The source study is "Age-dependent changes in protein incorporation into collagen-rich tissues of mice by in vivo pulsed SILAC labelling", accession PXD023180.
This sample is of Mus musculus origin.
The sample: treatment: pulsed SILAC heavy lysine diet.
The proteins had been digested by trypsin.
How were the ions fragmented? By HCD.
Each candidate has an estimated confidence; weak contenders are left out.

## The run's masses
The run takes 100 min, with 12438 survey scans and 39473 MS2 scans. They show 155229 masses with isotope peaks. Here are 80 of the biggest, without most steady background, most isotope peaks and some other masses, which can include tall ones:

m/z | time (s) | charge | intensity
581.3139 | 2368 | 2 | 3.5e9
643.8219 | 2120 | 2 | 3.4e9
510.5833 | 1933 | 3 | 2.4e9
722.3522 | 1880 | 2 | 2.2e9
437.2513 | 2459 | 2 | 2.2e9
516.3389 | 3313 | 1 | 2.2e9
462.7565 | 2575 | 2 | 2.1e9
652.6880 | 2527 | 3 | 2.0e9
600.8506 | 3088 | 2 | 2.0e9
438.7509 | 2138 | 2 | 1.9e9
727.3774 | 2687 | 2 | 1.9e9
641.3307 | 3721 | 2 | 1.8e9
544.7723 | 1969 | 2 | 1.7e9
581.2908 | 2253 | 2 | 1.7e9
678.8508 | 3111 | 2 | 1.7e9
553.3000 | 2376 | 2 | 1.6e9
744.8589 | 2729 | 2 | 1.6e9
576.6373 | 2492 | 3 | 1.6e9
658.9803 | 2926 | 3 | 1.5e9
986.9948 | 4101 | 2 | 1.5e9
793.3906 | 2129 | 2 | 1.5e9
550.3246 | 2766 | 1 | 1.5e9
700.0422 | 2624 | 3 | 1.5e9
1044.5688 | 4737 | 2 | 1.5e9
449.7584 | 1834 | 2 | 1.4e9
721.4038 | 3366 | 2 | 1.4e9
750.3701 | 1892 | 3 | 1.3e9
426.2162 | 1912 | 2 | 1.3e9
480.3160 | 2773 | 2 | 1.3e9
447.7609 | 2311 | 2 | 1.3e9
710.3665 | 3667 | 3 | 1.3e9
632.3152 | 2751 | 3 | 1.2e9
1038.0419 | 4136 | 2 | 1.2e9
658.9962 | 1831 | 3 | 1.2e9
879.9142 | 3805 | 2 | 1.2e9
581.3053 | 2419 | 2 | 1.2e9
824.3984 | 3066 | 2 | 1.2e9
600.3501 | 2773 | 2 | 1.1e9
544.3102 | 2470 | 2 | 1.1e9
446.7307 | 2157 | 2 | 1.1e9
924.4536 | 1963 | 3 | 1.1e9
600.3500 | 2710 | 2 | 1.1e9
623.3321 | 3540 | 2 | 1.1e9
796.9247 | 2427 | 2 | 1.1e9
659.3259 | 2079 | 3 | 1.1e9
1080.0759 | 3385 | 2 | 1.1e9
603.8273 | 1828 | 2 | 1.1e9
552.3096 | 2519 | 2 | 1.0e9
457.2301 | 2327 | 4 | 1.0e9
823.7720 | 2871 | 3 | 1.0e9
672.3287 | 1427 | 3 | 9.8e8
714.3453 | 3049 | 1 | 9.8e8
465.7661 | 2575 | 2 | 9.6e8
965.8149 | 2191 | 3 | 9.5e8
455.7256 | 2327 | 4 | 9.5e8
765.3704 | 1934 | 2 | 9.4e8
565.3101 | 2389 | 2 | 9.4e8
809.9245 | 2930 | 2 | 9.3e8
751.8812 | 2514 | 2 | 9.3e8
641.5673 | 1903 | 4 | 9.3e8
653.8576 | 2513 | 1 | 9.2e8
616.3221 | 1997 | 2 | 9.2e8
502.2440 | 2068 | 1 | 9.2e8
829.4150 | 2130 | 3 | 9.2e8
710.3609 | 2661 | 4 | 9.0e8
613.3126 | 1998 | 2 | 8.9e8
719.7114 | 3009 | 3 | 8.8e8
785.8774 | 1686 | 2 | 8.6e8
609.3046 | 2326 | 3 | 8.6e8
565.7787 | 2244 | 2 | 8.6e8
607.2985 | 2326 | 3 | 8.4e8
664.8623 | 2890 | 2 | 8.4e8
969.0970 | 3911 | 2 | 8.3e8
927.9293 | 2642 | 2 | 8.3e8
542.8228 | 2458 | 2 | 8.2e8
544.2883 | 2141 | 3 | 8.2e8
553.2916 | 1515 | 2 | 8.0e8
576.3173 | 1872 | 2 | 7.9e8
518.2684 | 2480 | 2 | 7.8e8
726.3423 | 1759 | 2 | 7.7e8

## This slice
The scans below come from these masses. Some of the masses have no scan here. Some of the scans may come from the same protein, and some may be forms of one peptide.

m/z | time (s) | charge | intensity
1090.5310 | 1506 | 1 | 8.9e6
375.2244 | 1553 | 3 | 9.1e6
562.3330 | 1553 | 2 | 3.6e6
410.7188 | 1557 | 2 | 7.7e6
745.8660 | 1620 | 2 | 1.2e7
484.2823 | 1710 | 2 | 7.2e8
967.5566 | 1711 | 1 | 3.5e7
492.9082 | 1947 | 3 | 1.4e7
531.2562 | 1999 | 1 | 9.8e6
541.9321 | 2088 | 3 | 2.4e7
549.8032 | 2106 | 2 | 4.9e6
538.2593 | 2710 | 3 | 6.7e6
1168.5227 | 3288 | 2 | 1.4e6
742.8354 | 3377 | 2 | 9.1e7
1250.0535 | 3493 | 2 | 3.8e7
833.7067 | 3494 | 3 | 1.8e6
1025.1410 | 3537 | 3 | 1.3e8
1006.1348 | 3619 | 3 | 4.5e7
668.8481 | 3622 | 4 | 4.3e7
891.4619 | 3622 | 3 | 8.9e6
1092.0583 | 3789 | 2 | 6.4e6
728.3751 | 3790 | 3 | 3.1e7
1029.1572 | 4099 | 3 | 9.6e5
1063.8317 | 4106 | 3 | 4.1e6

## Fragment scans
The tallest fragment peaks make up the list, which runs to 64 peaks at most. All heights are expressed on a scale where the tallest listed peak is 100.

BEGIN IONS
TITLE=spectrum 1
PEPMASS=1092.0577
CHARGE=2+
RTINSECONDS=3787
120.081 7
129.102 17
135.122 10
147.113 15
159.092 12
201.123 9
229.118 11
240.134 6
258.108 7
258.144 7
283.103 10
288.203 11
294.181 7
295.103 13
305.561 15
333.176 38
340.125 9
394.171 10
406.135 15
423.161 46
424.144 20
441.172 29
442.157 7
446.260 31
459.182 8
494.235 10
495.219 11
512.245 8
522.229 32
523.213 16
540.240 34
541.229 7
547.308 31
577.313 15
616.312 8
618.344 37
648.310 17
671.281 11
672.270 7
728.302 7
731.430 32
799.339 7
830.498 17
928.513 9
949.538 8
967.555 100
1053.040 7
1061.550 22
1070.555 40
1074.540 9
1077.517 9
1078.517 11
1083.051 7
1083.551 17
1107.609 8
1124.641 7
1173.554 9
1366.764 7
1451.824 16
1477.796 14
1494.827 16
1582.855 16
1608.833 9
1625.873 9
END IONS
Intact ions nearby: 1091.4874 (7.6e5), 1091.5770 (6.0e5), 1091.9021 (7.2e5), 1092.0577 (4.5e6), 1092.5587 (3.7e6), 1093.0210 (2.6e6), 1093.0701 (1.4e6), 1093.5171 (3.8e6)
Match: EGNGTVMGAELR[+0.9840]HVLATLGEK (0.90)
Source protein: Myosin light chain 1/3, skeletal muscle isoform (Myl1, P05977)
Annotated peaks: 129.102 -> y1-H2O | 147.113 -> y1 | 201.123 -> TV internal | 258.108 -> GAE internal | 258.144 -> y2-H2O | 283.103 -> b3-H2O | 333.176 -> y3 | 340.125 -> b4-H2O | 441.172 -> b5-H2O | 442.157 -> b5-NH3 | 446.260 -> y4 | 459.182 -> b5 | 540.240 -> b6-H2O | 541.229 -> b6-NH3 | 547.308 -> y5 | 618.344 -> y6 | 671.281 -> b7-H2O | 672.270 -> b7-NH3 | 728.302 -> b8-H2O | 731.430 -> y7 | 799.339 -> b9-H2O | 830.498 -> y8 | 949.538 -> y9-H2O | 967.555 -> y9 | 1083.051 -> prec-H2O++ | 1083.551 -> prec-NH3++ | 1107.609 -> y10-NH3 | 1124.641 -> y10 | 1366.764 -> y12 | 1477.796 -> y14-NH3 | 1494.827 -> y14 | 1608.833 -> y15-NH3 | 1625.873 -> y15

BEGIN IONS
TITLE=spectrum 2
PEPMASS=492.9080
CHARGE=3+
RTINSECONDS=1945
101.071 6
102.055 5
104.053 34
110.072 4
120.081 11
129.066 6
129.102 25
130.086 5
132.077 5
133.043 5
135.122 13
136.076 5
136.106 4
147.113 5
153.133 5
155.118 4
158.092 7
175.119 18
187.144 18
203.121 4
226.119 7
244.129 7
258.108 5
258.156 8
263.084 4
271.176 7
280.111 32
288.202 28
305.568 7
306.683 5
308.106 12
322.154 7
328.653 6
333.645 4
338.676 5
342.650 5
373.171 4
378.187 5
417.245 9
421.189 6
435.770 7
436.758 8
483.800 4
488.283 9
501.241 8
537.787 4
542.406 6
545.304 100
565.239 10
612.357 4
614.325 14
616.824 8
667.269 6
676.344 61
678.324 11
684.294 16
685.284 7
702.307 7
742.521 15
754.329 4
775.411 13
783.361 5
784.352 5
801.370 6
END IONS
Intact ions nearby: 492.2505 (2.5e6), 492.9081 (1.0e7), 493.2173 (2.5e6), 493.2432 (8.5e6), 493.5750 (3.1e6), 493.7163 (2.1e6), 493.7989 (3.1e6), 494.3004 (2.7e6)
Match: DKEGNGTVMGAELR (0.50) / DKEGNGTVMGAEIR (0.50)
I/L variants: identical fragment masses.
Source protein: Myosin light chain 1/3, skeletal muscle isoform (Myl1, P05977) (or a close relative)
Annotated peaks (best match): 101.071 -> GA-CO internal | 102.055 -> imm E | 104.053 -> imm M | 129.066 -> GA internal | 158.092 -> y1-NH3 | 175.119 -> y1 | 226.119 -> b2-H2O | 244.129 -> b2 | 258.108 -> GAE internal | 271.176 -> y2-NH3 | 288.202 -> y2 | 338.676 -> y6++ | 342.650 -> b7-H2O++ | 373.171 -> b3 | 417.245 -> y3 | 488.283 -> y4 | 545.304 -> y5 | 676.344 -> y6 | 684.294 -> b7-H2O | 685.284 -> b7-NH3 | 702.307 -> b7 | 775.411 -> y7 | 783.361 -> b8-H2O | 784.352 -> b8-NH3 | 801.370 -> b8

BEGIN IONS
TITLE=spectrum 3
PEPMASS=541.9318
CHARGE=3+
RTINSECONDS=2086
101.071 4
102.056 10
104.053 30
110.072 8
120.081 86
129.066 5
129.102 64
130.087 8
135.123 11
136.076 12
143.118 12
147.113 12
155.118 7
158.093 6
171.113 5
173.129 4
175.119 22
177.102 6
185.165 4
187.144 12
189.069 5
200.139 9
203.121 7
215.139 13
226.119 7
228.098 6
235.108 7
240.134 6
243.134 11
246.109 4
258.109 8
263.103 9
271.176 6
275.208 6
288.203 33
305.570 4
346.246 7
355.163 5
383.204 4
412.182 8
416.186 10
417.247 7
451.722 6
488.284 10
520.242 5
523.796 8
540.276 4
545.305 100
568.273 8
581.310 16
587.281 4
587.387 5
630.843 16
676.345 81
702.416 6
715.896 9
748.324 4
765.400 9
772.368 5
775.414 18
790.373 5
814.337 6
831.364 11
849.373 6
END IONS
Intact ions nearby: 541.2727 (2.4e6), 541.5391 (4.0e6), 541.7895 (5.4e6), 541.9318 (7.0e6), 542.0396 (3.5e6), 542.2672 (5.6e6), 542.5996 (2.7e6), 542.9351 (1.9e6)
Match: FDKEGNGTVMGAELR (0.50) / FDKEGNGTVMGAEIR (0.50)
I/L variants: identical fragment masses.
Source protein: Myosin light chain 1/3, skeletal muscle isoform (Myl1, P05977) (or a close relative)
Annotated peaks (best match): 101.071 -> GA-CO internal | 102.056 -> imm E | 104.053 -> imm M | 120.081 -> imm F | 129.066 -> GA internal | 158.093 -> y1-NH3 | 175.119 -> y1 | 189.069 -> MG internal | 215.139 -> EL-CO internal | 235.108 -> a2 | 243.134 -> EL internal | 258.109 -> GAE internal | 263.103 -> b2 | 271.176 -> y2-NH3 | 288.203 -> y2 | 416.186 -> b8-H2O++ | 417.247 -> y3 | 488.284 -> y4 | 520.242 -> b4 | 545.305 -> y5 | 676.345 -> y6 | 748.324 -> b7 | 775.414 -> y7 | 831.364 -> b8-H2O | 849.373 -> b8

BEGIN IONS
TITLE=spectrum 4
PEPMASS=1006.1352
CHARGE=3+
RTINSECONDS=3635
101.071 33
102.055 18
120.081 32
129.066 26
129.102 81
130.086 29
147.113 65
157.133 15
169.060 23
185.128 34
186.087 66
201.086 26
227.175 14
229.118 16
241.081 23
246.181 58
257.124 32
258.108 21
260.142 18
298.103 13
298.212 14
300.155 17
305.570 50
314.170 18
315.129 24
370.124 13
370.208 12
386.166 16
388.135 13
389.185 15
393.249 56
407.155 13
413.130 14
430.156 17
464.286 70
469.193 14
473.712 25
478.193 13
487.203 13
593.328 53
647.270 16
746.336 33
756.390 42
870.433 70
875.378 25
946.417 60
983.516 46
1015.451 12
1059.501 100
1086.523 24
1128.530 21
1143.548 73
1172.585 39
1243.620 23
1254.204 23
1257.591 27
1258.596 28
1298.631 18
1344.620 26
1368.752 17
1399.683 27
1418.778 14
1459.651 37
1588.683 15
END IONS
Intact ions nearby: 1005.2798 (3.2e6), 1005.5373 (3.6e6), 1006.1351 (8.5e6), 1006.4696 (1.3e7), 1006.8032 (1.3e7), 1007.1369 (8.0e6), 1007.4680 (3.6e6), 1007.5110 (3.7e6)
Match: MKEEEVEALLAGQEDSNGCINYEAFVK (0.99)
Source protein: Myosin light chain 1/3, skeletal muscle isoform (Myl1, P05977)
Annotated peaks: 101.071 -> imm Q | 102.055 -> imm E | 120.081 -> imm F | 129.066 -> AG internal | 129.102 -> y1-H2O | 130.086 -> y1-NH3 | 147.113 -> y1 | 157.133 -> AL-CO internal | 185.128 -> AL internal | 186.087 -> GQ internal | 201.086 -> EA internal | 227.175 -> LL internal | 229.118 -> EV internal | 246.181 -> y2 | 257.124 -> AGQ internal | 258.108 -> QE internal | 260.142 -> b2 | 298.212 -> ALL internal | 300.155 -> VEA internal | 314.170 -> EAL internal | 315.129 -> b5-H2O++ | 370.124 -> EEE-H2O internal | 370.208 -> LAGQ internal | 386.166 -> AGQE internal | 388.135 -> EEE internal | 389.185 -> b3 | 393.249 -> y3 | 407.155 -> NYE internal | 430.156 -> GQED internal | 464.286 -> y4 | 473.712 -> b8++ | 478.193 -> NYEA internal | 487.203 -> EEEV internal | 593.328 -> y5 | 647.270 -> b5 | 746.336 -> b6 | 756.390 -> y6 | 870.433 -> y7 | 875.378 -> b7 | 946.417 -> b8 | 983.516 -> y8 | 1059.501 -> b9 | 1086.523 -> y9 | 1143.548 -> y10 | 1172.585 -> b10 | 1243.620 -> b11 | 1257.591 -> y11 | 1258.596 -> y11 isotope | 1344.620 -> y12 | 1459.651 -> y13 | 1588.683 -> y14

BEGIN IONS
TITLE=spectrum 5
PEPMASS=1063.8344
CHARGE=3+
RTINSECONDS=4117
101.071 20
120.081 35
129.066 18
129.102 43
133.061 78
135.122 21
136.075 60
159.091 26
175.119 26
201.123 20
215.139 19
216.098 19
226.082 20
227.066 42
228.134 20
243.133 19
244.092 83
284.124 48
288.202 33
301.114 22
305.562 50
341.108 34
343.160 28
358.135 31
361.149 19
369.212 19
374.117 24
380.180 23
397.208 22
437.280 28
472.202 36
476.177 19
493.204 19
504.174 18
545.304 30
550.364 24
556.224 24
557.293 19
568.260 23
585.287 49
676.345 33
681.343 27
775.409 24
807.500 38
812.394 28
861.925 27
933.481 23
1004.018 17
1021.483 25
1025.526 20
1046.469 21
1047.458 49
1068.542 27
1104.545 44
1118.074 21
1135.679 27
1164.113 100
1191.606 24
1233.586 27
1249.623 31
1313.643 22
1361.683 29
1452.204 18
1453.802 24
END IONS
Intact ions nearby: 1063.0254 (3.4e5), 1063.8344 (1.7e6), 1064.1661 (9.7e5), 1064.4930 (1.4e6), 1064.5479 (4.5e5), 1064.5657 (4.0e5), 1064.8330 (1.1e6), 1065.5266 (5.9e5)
Match: DQGGYEDFVEGLR[+0.9840]VFDKEGNGTVMGAELR (0.90)
Source protein: Myosin light chain 1/3, skeletal muscle isoform (Myl1, P05977)
Annotated peaks: 101.071 -> imm Q | 120.081 -> imm F | 136.075 -> imm Y | 175.119 -> y1 | 216.098 -> a2 | 226.082 -> b2-H2O | 227.066 -> b2-NH3 | 244.092 -> b2 | 288.202 -> y2 | 301.114 -> b3 | 341.108 -> b4-NH3 | 358.135 -> b4 | 504.174 -> b5-NH3 | 545.304 -> y5 | 676.345 -> y6 | 681.343 -> y13++ | 775.409 -> y7 | 812.394 -> y15++ | 861.925 -> y16++ | 933.481 -> y9 | 1025.526 -> y19++ | 1104.545 -> y11 | 1233.586 -> y12 | 1361.683 -> y13

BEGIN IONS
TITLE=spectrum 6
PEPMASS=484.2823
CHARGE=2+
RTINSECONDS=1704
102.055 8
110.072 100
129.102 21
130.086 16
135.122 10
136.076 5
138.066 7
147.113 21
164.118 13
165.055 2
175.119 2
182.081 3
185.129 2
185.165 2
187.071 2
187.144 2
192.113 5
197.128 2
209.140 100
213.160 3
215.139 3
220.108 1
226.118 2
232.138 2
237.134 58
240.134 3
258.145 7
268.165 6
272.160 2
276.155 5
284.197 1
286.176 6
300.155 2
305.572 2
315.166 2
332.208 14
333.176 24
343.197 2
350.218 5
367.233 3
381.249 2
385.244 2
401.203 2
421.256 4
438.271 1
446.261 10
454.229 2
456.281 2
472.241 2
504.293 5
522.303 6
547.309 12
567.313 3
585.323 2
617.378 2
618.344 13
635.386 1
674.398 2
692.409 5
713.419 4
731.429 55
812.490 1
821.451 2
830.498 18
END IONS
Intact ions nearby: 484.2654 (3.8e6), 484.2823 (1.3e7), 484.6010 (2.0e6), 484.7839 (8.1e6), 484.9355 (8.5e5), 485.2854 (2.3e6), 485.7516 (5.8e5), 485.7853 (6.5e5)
Relative to scan 1, this peptide measures about 1215.55 Da lighter. Recurring here: that scan's y1, y3, y4, y5, y6, y7 and y8.
Match: HVLATLGEK (0.99)
Source protein: Myosin light chain 1/3, skeletal muscle isoform (Myl1, P05977) (or a close relative)
Annotated peaks: 102.055 -> imm E | 110.072 -> imm H | 129.102 -> y1-H2O | 130.086 -> y1-NH3 | 147.113 -> y1 | 185.129 -> LA internal | 185.165 -> VL-CO internal | 187.071 -> GE internal | 187.144 -> TL-CO internal | 197.128 -> TL-H2O internal | 209.140 -> a2 | 213.160 -> VL internal | 215.139 -> TL internal | 237.134 -> b2 | 258.145 -> y2-H2O | 268.165 -> LAT-H2O internal | 272.160 -> TLG internal | 276.155 -> y2 | 284.197 -> VLA internal | 286.176 -> LAT internal | 300.155 -> LGE internal | 315.166 -> y3-H2O | 332.208 -> b3-H2O | 333.176 -> y3 | 343.197 -> ATLG internal | 350.218 -> b3 | 385.244 -> VLAT internal | 401.203 -> TLGE internal | 421.256 -> b4 | 446.261 -> y4 | 504.293 -> b5-H2O | 522.303 -> b5 | 547.309 -> y5 | 617.378 -> b6-H2O | 618.344 -> y6 | 635.386 -> b6 | 674.398 -> b7-H2O | 692.409 -> b7 | 713.419 -> y7-H2O | 731.429 -> y7 | 812.490 -> y8-H2O | 821.451 -> b8 | 830.498 -> y8

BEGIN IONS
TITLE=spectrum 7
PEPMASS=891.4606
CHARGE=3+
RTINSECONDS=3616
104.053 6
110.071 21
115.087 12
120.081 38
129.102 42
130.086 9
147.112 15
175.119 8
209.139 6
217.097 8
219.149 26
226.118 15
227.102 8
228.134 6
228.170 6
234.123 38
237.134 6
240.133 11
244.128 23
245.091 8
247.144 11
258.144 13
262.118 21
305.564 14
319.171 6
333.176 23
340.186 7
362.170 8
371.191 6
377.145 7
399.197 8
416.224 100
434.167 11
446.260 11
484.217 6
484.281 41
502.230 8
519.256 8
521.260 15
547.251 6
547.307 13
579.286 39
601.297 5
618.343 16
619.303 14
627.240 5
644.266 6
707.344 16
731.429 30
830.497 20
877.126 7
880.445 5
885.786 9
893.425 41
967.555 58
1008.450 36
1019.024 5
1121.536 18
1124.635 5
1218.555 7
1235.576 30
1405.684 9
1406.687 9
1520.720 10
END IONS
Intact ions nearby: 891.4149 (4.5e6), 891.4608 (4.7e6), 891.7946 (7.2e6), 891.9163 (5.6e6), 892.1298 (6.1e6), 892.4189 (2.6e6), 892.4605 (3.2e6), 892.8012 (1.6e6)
Against scan 1, this peptide measures about 489.26 Da heavier. Shared peaks include that scan's y3, y4, y5, y6, y7, y8, y9 and y10.
Match: VFDKEGNGTVMGAELR[+0.9840]HVLATLGEK (0.90)
Source protein: Myosin light chain 1/3, skeletal muscle isoform (Myl1, P05977)
Annotated peaks: 104.053 -> imm M | 110.071 -> imm H | 120.081 -> imm F | 129.102 -> y1-H2O | 130.086 -> y1-NH3 | 147.112 -> y1 | 209.139 -> HV-CO internal | 219.149 -> a2 | 237.134 -> HV internal | 244.128 -> DK internal | 247.144 -> b2 | 258.144 -> y2-H2O | 333.176 -> y3 | 362.170 -> b3 | 371.191 -> GAEL internal | 446.260 -> y4 | 484.281 -> y9++ | 547.307 -> y5 | 601.297 -> b5-H2O | 618.343 -> y6 | 619.303 -> b5 | 731.429 -> y7 | 830.497 -> y8 | 885.786 -> prec-NH3+++ | 967.555 -> y9 | 1124.635 -> y10 | 1235.576 -> b12

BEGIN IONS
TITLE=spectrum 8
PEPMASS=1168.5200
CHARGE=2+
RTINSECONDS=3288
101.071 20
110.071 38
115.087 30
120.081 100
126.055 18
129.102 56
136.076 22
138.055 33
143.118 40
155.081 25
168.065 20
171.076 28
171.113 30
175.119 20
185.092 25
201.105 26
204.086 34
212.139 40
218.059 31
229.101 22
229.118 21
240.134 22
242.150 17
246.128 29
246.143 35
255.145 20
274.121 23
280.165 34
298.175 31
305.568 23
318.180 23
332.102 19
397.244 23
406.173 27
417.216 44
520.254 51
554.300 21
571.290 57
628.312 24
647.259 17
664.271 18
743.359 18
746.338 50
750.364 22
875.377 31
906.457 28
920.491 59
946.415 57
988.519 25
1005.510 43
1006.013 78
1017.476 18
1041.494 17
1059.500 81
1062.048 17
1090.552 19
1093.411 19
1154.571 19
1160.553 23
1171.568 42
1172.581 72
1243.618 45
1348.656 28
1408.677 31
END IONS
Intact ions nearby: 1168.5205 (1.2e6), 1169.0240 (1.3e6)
Against scan 4, this peptide measures about 680.36 Da lighter. Recurring here: scan 4's b5, b6, b7, b8, b9, b10 and b11. Moved by the same mass: that scan's y9 to 406.173 (y3 here), y12 to 664.271 (y6 here).
Match: MKEEEVEALLAGQEDSNGC[+57.0215]IN (0.99)
Source protein: Myosin light chain 1/3, skeletal muscle isoform (Myl1, P05977)
Annotated peaks: 101.071 -> imm Q | 229.118 -> y2-NH3 | 242.150 -> LAG internal | 246.143 -> y2 | 332.102 -> NGC[+57.0215] internal | 406.173 -> y3 | 647.259 -> b5 | 664.271 -> y6 | 746.338 -> b6 | 875.377 -> b7 | 946.415 -> b8 | 1041.494 -> b9-H2O | 1059.500 -> b9 | 1093.411 -> y10 | 1154.571 -> b10-H2O | 1172.581 -> b10 | 1243.618 -> b11

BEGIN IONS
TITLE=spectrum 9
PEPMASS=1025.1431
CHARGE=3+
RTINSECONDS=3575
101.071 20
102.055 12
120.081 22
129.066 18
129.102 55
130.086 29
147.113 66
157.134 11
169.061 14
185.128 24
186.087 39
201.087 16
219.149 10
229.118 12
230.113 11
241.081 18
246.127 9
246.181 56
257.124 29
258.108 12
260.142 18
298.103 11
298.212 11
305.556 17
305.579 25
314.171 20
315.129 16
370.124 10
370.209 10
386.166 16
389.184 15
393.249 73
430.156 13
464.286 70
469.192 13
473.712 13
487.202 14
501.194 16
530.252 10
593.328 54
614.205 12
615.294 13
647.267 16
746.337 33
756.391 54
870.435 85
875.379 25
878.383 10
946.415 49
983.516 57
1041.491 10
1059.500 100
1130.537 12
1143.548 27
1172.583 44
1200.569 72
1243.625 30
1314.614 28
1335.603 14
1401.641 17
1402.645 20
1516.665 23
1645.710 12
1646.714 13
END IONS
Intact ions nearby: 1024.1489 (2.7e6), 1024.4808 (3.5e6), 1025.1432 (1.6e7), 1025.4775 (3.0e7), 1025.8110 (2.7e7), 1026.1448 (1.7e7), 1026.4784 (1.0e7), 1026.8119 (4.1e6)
Compared with scan 4, this peptide measures about 57.02 Da heavier. Shared peaks include that scan's y1, y2, y3, y4, y5, y6, y7 and y8. Moved by the same mass: that scan's y9 to 1143.548, y10 to 1200.569, y11 to 1314.614, y12 to 1401.641, y13 to 1516.665.
Match: MKEEEVEALLAGQEDSNGC[+57.0215]INYEAFVK (0.99)
Source protein: Myosin light chain 1/3, skeletal muscle isoform (Myl1, P05977)
Annotated peaks: 101.071 -> imm Q | 102.055 -> imm E | 120.081 -> imm F | 129.066 -> AG internal | 129.102 -> y1-H2O | 130.086 -> y1-NH3 | 147.113 -> y1 | 157.134 -> AL-CO internal | 185.128 -> AL internal | 186.087 -> GQ internal | 201.087 -> EA internal | 229.118 -> EV internal | 230.113 -> QE-CO internal | 246.181 -> y2 | 257.124 -> AGQ internal | 258.108 -> QE internal | 260.142 -> b2 | 298.212 -> ALL internal | 314.171 -> EAL internal | 315.129 -> GQE internal | 370.209 -> LAGQ internal | 386.166 -> AGQE internal | 389.184 -> b3 | 393.249 -> y3 | 430.156 -> GQED internal | 464.286 -> y4 | 473.712 -> b8++ | 487.202 -> EEEV internal | 530.252 -> b9++ | 593.328 -> y5 | 647.267 -> b5 | 746.337 -> b6 | 756.391 -> y6 | 870.435 -> y7 | 875.379 -> b7 | 878.383 -> y15-H2O++ | 946.415 -> b8 | 983.516 -> y8 | 1041.491 -> b9-H2O | 1059.500 -> b9 | 1143.548 -> y9 | 1172.583 -> b10 | 1200.569 -> y10 | 1243.625 -> b11 | 1314.614 -> y11 | 1401.641 -> y12 | 1402.645 -> y12 isotope | 1516.665 -> y13 | 1645.710 -> y14 | 1646.714 -> y14 isotope

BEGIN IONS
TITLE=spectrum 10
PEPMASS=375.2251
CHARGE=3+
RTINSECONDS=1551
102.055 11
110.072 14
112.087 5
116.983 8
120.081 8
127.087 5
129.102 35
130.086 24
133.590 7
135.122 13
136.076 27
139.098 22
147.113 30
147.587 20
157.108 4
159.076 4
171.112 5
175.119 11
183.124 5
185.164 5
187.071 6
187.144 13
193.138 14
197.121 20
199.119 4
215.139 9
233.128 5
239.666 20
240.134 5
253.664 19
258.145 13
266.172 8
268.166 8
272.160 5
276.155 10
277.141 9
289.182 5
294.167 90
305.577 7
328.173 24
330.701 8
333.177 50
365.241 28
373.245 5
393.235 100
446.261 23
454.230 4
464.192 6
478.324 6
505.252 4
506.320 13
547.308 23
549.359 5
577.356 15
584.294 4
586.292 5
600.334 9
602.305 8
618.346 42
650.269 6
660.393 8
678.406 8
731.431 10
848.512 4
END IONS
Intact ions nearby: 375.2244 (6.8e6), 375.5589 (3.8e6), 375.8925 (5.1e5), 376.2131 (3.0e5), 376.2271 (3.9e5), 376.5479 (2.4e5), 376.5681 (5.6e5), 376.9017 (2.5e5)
Compared with scan 6, this peptide measures about 156.10 Da heavier. Recurring here: scan 6's y1, y2, y3, y4, y5, y6 and y7. Moved by the same mass: that scan's b2 to 393.235 (b3 here), b3 to 506.320 (b4 here), b4 to 577.356 (b5 here), b5 to 678.406 (b6 here), b7 to 848.512 (b8 here).
Match: RHVLATLGEK (0.99)
Source protein: Myosin light chain 1/3, skeletal muscle isoform (Myl1, P05977) (or a close relative)
Annotated peaks: 102.055 -> imm E | 110.072 -> imm H | 112.087 -> imm R-NH3 | 129.102 -> y1-H2O | 130.086 -> y1-NH3 | 147.113 -> y1 | 147.587 -> b2++ | 159.076 -> GE-CO internal | 171.112 -> LG internal | 187.071 -> GE internal | 187.144 -> TL-CO internal | 197.121 -> b3++ | 215.139 -> TL internal | 253.664 -> b4++ | 258.145 -> y2-H2O | 266.172 -> a2 | 272.160 -> TLG internal | 276.155 -> y2 | 277.141 -> b2-NH3 | 289.182 -> b5++ | 294.167 -> b2 | 330.701 -> b6-H2O++ | 333.177 -> y3 | 365.241 -> a3 | 393.235 -> b3 | 446.261 -> y4 | 478.324 -> a4 | 506.320 -> b4 | 547.308 -> y5 | 549.359 -> a5 | 577.356 -> b5 | 600.334 -> y6-H2O | 618.346 -> y6 | 660.393 -> b6-H2O | 678.406 -> b6 | 731.431 -> y7 | 848.512 -> b8

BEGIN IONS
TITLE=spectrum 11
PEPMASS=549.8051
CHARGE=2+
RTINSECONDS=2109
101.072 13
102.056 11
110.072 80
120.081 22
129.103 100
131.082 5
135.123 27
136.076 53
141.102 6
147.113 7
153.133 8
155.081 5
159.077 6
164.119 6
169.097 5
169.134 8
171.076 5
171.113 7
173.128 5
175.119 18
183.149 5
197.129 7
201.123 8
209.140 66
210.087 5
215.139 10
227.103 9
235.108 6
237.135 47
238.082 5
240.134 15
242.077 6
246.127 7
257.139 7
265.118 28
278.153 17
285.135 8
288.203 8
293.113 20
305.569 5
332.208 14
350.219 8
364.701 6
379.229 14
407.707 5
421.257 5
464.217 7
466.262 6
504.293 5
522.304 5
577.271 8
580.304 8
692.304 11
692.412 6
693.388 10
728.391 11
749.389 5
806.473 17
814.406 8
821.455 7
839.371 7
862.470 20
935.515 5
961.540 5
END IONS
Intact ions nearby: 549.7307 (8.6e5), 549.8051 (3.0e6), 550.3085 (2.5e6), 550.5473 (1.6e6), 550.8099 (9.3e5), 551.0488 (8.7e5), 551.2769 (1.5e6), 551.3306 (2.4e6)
Against scan 6, the neutral mass is about 131.05 Da heavier. The peaks in common include scan 6's b2, b3, b4, b5, b7 and b8. Shifted by that mass: that scan's y1 to 278.153 (y2 here), y3 to 464.217 (y4 here), y6 to 749.389 (y7 here), y7 to 862.470 (y8 here), y8 to 961.540 (y9 here).
Match: HVLATLGEKM (0.99)
Source protein: Myosin light chain 1/3, skeletal muscle isoform (Myl1, P05977) (or a close relative)
Annotated peaks: 102.056 -> imm E | 110.072 -> imm H | 209.140 -> a2 | 237.135 -> b2 | 278.153 -> y2 | 332.208 -> b3-H2O | 350.219 -> b3 | 421.257 -> b4 | 464.217 -> y4 | 504.293 -> b5-H2O | 522.304 -> b5 | 692.412 -> b7 | 749.389 -> y7 | 821.455 -> b8 | 862.470 -> y8 | 961.540 -> y9

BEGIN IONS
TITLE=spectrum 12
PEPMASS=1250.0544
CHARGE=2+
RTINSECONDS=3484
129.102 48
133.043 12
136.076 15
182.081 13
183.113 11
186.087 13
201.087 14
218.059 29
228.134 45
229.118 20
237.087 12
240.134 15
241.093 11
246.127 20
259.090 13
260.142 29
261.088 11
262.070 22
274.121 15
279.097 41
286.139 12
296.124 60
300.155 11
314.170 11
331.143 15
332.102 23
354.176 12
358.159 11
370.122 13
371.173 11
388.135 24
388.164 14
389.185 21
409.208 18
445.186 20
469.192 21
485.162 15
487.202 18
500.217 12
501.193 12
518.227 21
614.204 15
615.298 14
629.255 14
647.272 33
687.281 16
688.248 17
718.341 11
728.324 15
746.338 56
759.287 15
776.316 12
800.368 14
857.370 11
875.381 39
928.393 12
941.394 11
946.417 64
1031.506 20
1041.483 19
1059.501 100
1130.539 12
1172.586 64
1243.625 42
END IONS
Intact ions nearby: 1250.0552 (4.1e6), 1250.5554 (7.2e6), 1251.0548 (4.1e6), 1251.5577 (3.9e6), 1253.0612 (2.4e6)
Against scan 8, this peptide measures about 163.07 Da heavier. Shared peaks include that scan's b5, b6, b7, b8, b9, b10 and b11. Shifted by that mass: scan 8's y2 to 409.208 (y3 here).
Match: MKEEEVEALLAGQEDSNGC[+57.0215]INY (0.99)
Source protein: Myosin light chain 1/3, skeletal muscle isoform (Myl1, P05977)
Annotated peaks: 133.043 -> imm C(cam) | 136.076 -> imm Y | 182.081 -> y1 | 186.087 -> GQ internal | 201.087 -> EA internal | 218.059 -> GC[+57.0215] internal | 228.134 -> IN internal | 229.118 -> EV internal | 246.127 -> C[+57.0215]I-CO internal | 259.090 -> EE internal | 260.142 -> b2 | 274.121 -> C[+57.0215]I internal | 279.097 -> y2-NH3 | 296.124 -> y2 | 300.155 -> VEA internal | 314.170 -> EAL internal | 331.143 -> GC[+57.0215]I internal | 332.102 -> NGC[+57.0215] internal | 358.159 -> EEV internal | 370.122 -> EEE-H2O internal | 371.173 -> b3-H2O | 388.135 -> EEE internal | 388.164 -> C[+57.0215]IN internal | 389.185 -> b3 | 409.208 -> y3 | 445.186 -> NGC[+57.0215]I internal | 487.202 -> EEEV internal | 500.217 -> b4-H2O | 518.227 -> b4 | 629.255 -> b5-H2O | 647.272 -> b5 | 718.341 -> a6 | 728.324 -> b6-H2O | 746.338 -> b6 | 857.370 -> b7-H2O | 875.381 -> b7 | 946.417 -> b8 | 1031.506 -> a9 | 1041.483 -> b9-H2O | 1059.501 -> b9 | 1172.586 -> b10 | 1243.625 -> b11

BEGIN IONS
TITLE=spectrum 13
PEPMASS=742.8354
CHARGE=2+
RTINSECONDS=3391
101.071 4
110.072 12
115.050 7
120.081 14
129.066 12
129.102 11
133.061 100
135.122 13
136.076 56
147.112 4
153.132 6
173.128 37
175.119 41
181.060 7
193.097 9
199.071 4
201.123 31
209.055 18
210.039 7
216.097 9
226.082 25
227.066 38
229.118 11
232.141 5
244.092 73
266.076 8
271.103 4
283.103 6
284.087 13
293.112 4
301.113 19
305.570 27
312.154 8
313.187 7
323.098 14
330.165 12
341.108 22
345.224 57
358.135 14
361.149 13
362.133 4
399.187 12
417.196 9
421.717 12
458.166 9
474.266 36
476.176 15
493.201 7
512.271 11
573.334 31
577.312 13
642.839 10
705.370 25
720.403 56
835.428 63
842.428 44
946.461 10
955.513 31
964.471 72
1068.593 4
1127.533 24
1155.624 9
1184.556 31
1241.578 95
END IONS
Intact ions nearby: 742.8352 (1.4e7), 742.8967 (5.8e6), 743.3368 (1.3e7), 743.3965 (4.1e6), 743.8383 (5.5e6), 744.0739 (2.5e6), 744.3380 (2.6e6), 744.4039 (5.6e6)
Relative to scan 5, the neutral mass is about 1704.83 Da lighter. Recurring here: scan 5's b2, b3, b4 and y1.
Match: DQGGYEDFVEGLR (0.99)
Source protein: Myosin light chain 1/3, skeletal muscle isoform (Myl1, P05977)
Annotated peaks: 101.071 -> imm Q | 115.050 -> GG internal | 120.081 -> imm F | 136.076 -> imm Y | 175.119 -> y1 | 216.097 -> a2 | 226.082 -> b2-H2O | 227.066 -> b2-NH3 | 229.118 -> VE internal | 244.092 -> b2 | 283.103 -> b3-H2O | 284.087 -> b3-NH3 | 293.112 -> YE internal | 301.113 -> b3 | 341.108 -> b4-NH3 | 345.224 -> y3 | 358.135 -> b4 | 474.266 -> y4 | 573.334 -> y5 | 720.403 -> y6 | 835.428 -> y7 | 946.461 -> y8-H2O | 964.471 -> y8 | 1127.533 -> y9 | 1184.556 -> y10 | 1241.578 -> y11
Another precursor seems to contribute: SLESLLHQMTLGR (2+, m/z 742.90): 201.123 -> b2 | 232.141 -> y2 | 330.165 -> b3 | 417.196 -> b4 | 577.312 -> y5 | 705.370 -> y6 | 842.428 -> y7 | 955.513 -> y8 | 1068.593 -> y9 | 1155.624 -> y10

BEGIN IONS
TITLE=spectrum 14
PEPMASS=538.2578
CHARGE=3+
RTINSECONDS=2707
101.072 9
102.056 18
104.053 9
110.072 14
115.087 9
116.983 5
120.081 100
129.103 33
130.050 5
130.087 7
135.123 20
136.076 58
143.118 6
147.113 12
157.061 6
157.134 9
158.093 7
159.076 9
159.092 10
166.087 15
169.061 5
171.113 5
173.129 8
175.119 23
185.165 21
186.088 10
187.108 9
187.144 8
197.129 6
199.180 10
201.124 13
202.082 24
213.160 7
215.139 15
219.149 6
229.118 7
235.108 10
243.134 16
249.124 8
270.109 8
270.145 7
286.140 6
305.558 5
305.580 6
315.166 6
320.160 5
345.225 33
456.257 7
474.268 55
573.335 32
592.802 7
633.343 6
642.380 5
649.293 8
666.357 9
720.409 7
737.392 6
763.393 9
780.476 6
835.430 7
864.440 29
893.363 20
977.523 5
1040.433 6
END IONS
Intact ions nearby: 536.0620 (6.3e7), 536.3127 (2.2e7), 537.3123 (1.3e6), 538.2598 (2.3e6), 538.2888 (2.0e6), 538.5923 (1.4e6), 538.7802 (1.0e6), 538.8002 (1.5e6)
Relative to scan 13, this peptide measures about 128.10 Da heavier. Shared peaks include that scan's y1, y3, y4, y5, y6 and y7.
Match: KDQGGYEDFVEGLR (0.99)
Source protein: Myosin light chain 1/3, skeletal muscle isoform (Myl1, P05977)
Annotated peaks: 101.072 -> imm Q | 102.056 -> imm E | 120.081 -> imm F | 136.076 -> imm Y | 143.118 -> GL-CO internal | 158.093 -> y1-NH3 | 171.113 -> GL internal | 175.119 -> y1 | 186.088 -> QG internal | 201.124 -> VE-CO internal | 229.118 -> VE internal | 235.108 -> b5-NH3++ | 286.140 -> VEG internal | 345.225 -> y3 | 456.257 -> y4-H2O | 474.268 -> y4 | 573.335 -> y5 | 649.293 -> b6 | 720.409 -> y6 | 835.430 -> y7 | 893.363 -> b8 | 1040.433 -> b9

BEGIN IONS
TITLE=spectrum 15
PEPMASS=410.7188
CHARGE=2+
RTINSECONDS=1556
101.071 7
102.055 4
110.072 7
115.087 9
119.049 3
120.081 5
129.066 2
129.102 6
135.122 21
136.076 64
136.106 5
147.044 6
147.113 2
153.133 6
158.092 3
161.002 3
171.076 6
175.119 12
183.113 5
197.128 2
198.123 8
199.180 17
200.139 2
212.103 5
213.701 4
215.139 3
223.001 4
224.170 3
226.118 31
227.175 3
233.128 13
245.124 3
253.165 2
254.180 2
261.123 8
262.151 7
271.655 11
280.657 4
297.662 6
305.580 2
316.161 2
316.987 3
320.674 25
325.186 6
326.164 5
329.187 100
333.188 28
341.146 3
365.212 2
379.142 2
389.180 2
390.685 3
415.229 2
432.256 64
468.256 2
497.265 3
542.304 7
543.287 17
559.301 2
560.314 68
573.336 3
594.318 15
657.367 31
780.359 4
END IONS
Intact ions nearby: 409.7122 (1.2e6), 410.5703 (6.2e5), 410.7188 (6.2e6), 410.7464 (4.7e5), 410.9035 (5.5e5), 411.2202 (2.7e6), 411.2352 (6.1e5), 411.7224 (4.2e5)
Match: M[+15.9949]IQVASR (0.45) / M[+15.9949]LQVASR (0.45)
I/L variants: identical fragment masses.
Source protein: Aldehyde oxidase 3 (Aox3, G3X982) (or a close relative)
Annotated peaks (best match): 101.071 -> imm Q | 158.092 -> y1-NH3 | 175.119 -> y1 | 197.128 -> b2-CH4SO | 233.128 -> a2 | 245.124 -> y2-NH3 | 261.123 -> b2 | 262.151 -> y2 | 271.655 -> y5-H2O++ | 280.657 -> y5++ | 316.161 -> y3-NH3 | 325.186 -> b3-CH4SO | 333.188 -> y3 | 389.180 -> b3 | 415.229 -> y4-NH3 | 432.256 -> y4 | 542.304 -> y5-H2O | 543.287 -> y5-NH3 | 560.314 -> y5

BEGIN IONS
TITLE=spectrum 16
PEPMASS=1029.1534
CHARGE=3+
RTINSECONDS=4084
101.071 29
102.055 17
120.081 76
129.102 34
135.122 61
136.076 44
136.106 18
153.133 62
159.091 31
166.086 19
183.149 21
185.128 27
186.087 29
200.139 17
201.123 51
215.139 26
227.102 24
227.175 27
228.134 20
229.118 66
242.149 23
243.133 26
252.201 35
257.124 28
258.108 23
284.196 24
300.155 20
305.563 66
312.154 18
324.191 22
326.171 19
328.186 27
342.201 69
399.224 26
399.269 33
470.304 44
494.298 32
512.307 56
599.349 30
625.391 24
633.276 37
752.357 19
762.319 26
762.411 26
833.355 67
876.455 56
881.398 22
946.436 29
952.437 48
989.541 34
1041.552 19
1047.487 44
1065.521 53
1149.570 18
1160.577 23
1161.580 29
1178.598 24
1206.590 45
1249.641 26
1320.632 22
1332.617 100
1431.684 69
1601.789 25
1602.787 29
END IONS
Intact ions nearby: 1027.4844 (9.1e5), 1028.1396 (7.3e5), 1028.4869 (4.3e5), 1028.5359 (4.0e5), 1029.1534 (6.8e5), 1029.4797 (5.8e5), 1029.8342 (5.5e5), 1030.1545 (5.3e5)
Match: MK[+6.0201]EEEVEALLAGQEDSNGC[+57.0215]INYEAFVK[+6.0201] (0.99)
Source protein: Myosin light chain 1/3, skeletal muscle isoform (Myl1, P05977)
Annotated peaks: 101.071 -> imm Q | 102.055 -> imm E | 120.081 -> imm F | 135.122 -> y1-H2O | 136.076 -> imm Y | 136.106 -> y1-NH3 | 153.133 -> y1 | 200.139 -> y3++ | 242.149 -> LAG internal | 252.201 -> y2 | 257.124 -> AGQ internal | 300.155 -> VEA internal | 399.269 -> y3 | 470.304 -> y4 | 599.349 -> y5 | 752.357 -> b6 | 762.411 -> y6 | 876.455 -> y7 | 881.398 -> b7 | 952.437 -> b8 | 989.541 -> y8 | 1065.521 -> b9 | 1149.570 -> y9 | 1161.580 -> b10-NH3 | 1178.598 -> b10 | 1206.590 -> y10 | 1249.641 -> b11 | 1320.632 -> y11

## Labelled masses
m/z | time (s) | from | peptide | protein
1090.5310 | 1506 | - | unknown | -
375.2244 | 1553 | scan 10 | RHVLATLGEK | Myl1 (or a close relative)
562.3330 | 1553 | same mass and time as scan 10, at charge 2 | RHVLATLGEK | Myl1 (or a close relative)
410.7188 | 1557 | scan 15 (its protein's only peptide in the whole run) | M[+15.9949]IQVASR (I or L uncertain) | Aox3 (or a close relative) (rests on one peptide)
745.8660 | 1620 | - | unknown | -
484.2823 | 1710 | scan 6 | HVLATLGEK | Myl1 (or a close relative)
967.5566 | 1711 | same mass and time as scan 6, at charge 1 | HVLATLGEK | Myl1 (or a close relative)
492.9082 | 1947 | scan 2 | DKEGNGTVMGAELR (I or L uncertain) | Myl1 (or a close relative)
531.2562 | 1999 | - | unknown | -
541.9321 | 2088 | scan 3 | FDKEGNGTVMGAELR (I or L uncertain) | Myl1 (or a close relative)
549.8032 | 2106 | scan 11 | HVLATLGEKM | Myl1 (or a close relative)
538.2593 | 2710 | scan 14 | KDQGGYEDFVEGLR | Myl1
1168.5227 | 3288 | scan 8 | MKEEEVEALLAGQEDSNGC[+57.0215]IN | Myl1
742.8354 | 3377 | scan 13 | DQGGYEDFVEGLR | Myl1
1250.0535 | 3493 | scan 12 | MKEEEVEALLAGQEDSNGC[+57.0215]INY | Myl1
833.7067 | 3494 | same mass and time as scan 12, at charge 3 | MKEEEVEALLAGQEDSNGC[+57.0215]INY | Myl1
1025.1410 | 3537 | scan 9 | MKEEEVEALLAGQEDSNGC[+57.0215]INYEAFVK | Myl1
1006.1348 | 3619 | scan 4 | MKEEEVEALLAGQEDSNGCINYEAFVK | Myl1
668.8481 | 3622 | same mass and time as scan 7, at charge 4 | VFDKEGNGTVMGAELR[+0.9840]HVLATLGEK | Myl1
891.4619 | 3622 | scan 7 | VFDKEGNGTVMGAELR[+0.9840]HVLATLGEK | Myl1
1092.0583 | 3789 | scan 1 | EGNGTVMGAELR[+0.9840]HVLATLGEK | Myl1
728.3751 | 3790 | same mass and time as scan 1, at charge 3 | EGNGTVMGAELR[+0.9840]HVLATLGEK | Myl1
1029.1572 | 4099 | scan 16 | MK[+6.0201]EEEVEALLAGQEDSNGC[+57.0215]INYEAFVK[+6.0201] | Myl1
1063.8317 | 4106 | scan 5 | DQGGYEDFVEGLR[+0.9840]VFDKEGNGTVMGAELR | Myl1

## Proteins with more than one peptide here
- Scans 1, 2, 3, 4, 5, 6, 7, 8, 9, 10, 11, 12, 13, 14 and 16: 13 peptides of Myosin light chain 1/3, skeletal muscle isoform (Myl1, P05977). These scans cover residues 118-183 of its 188 residues. 5 of the peptides could also come from a close relative.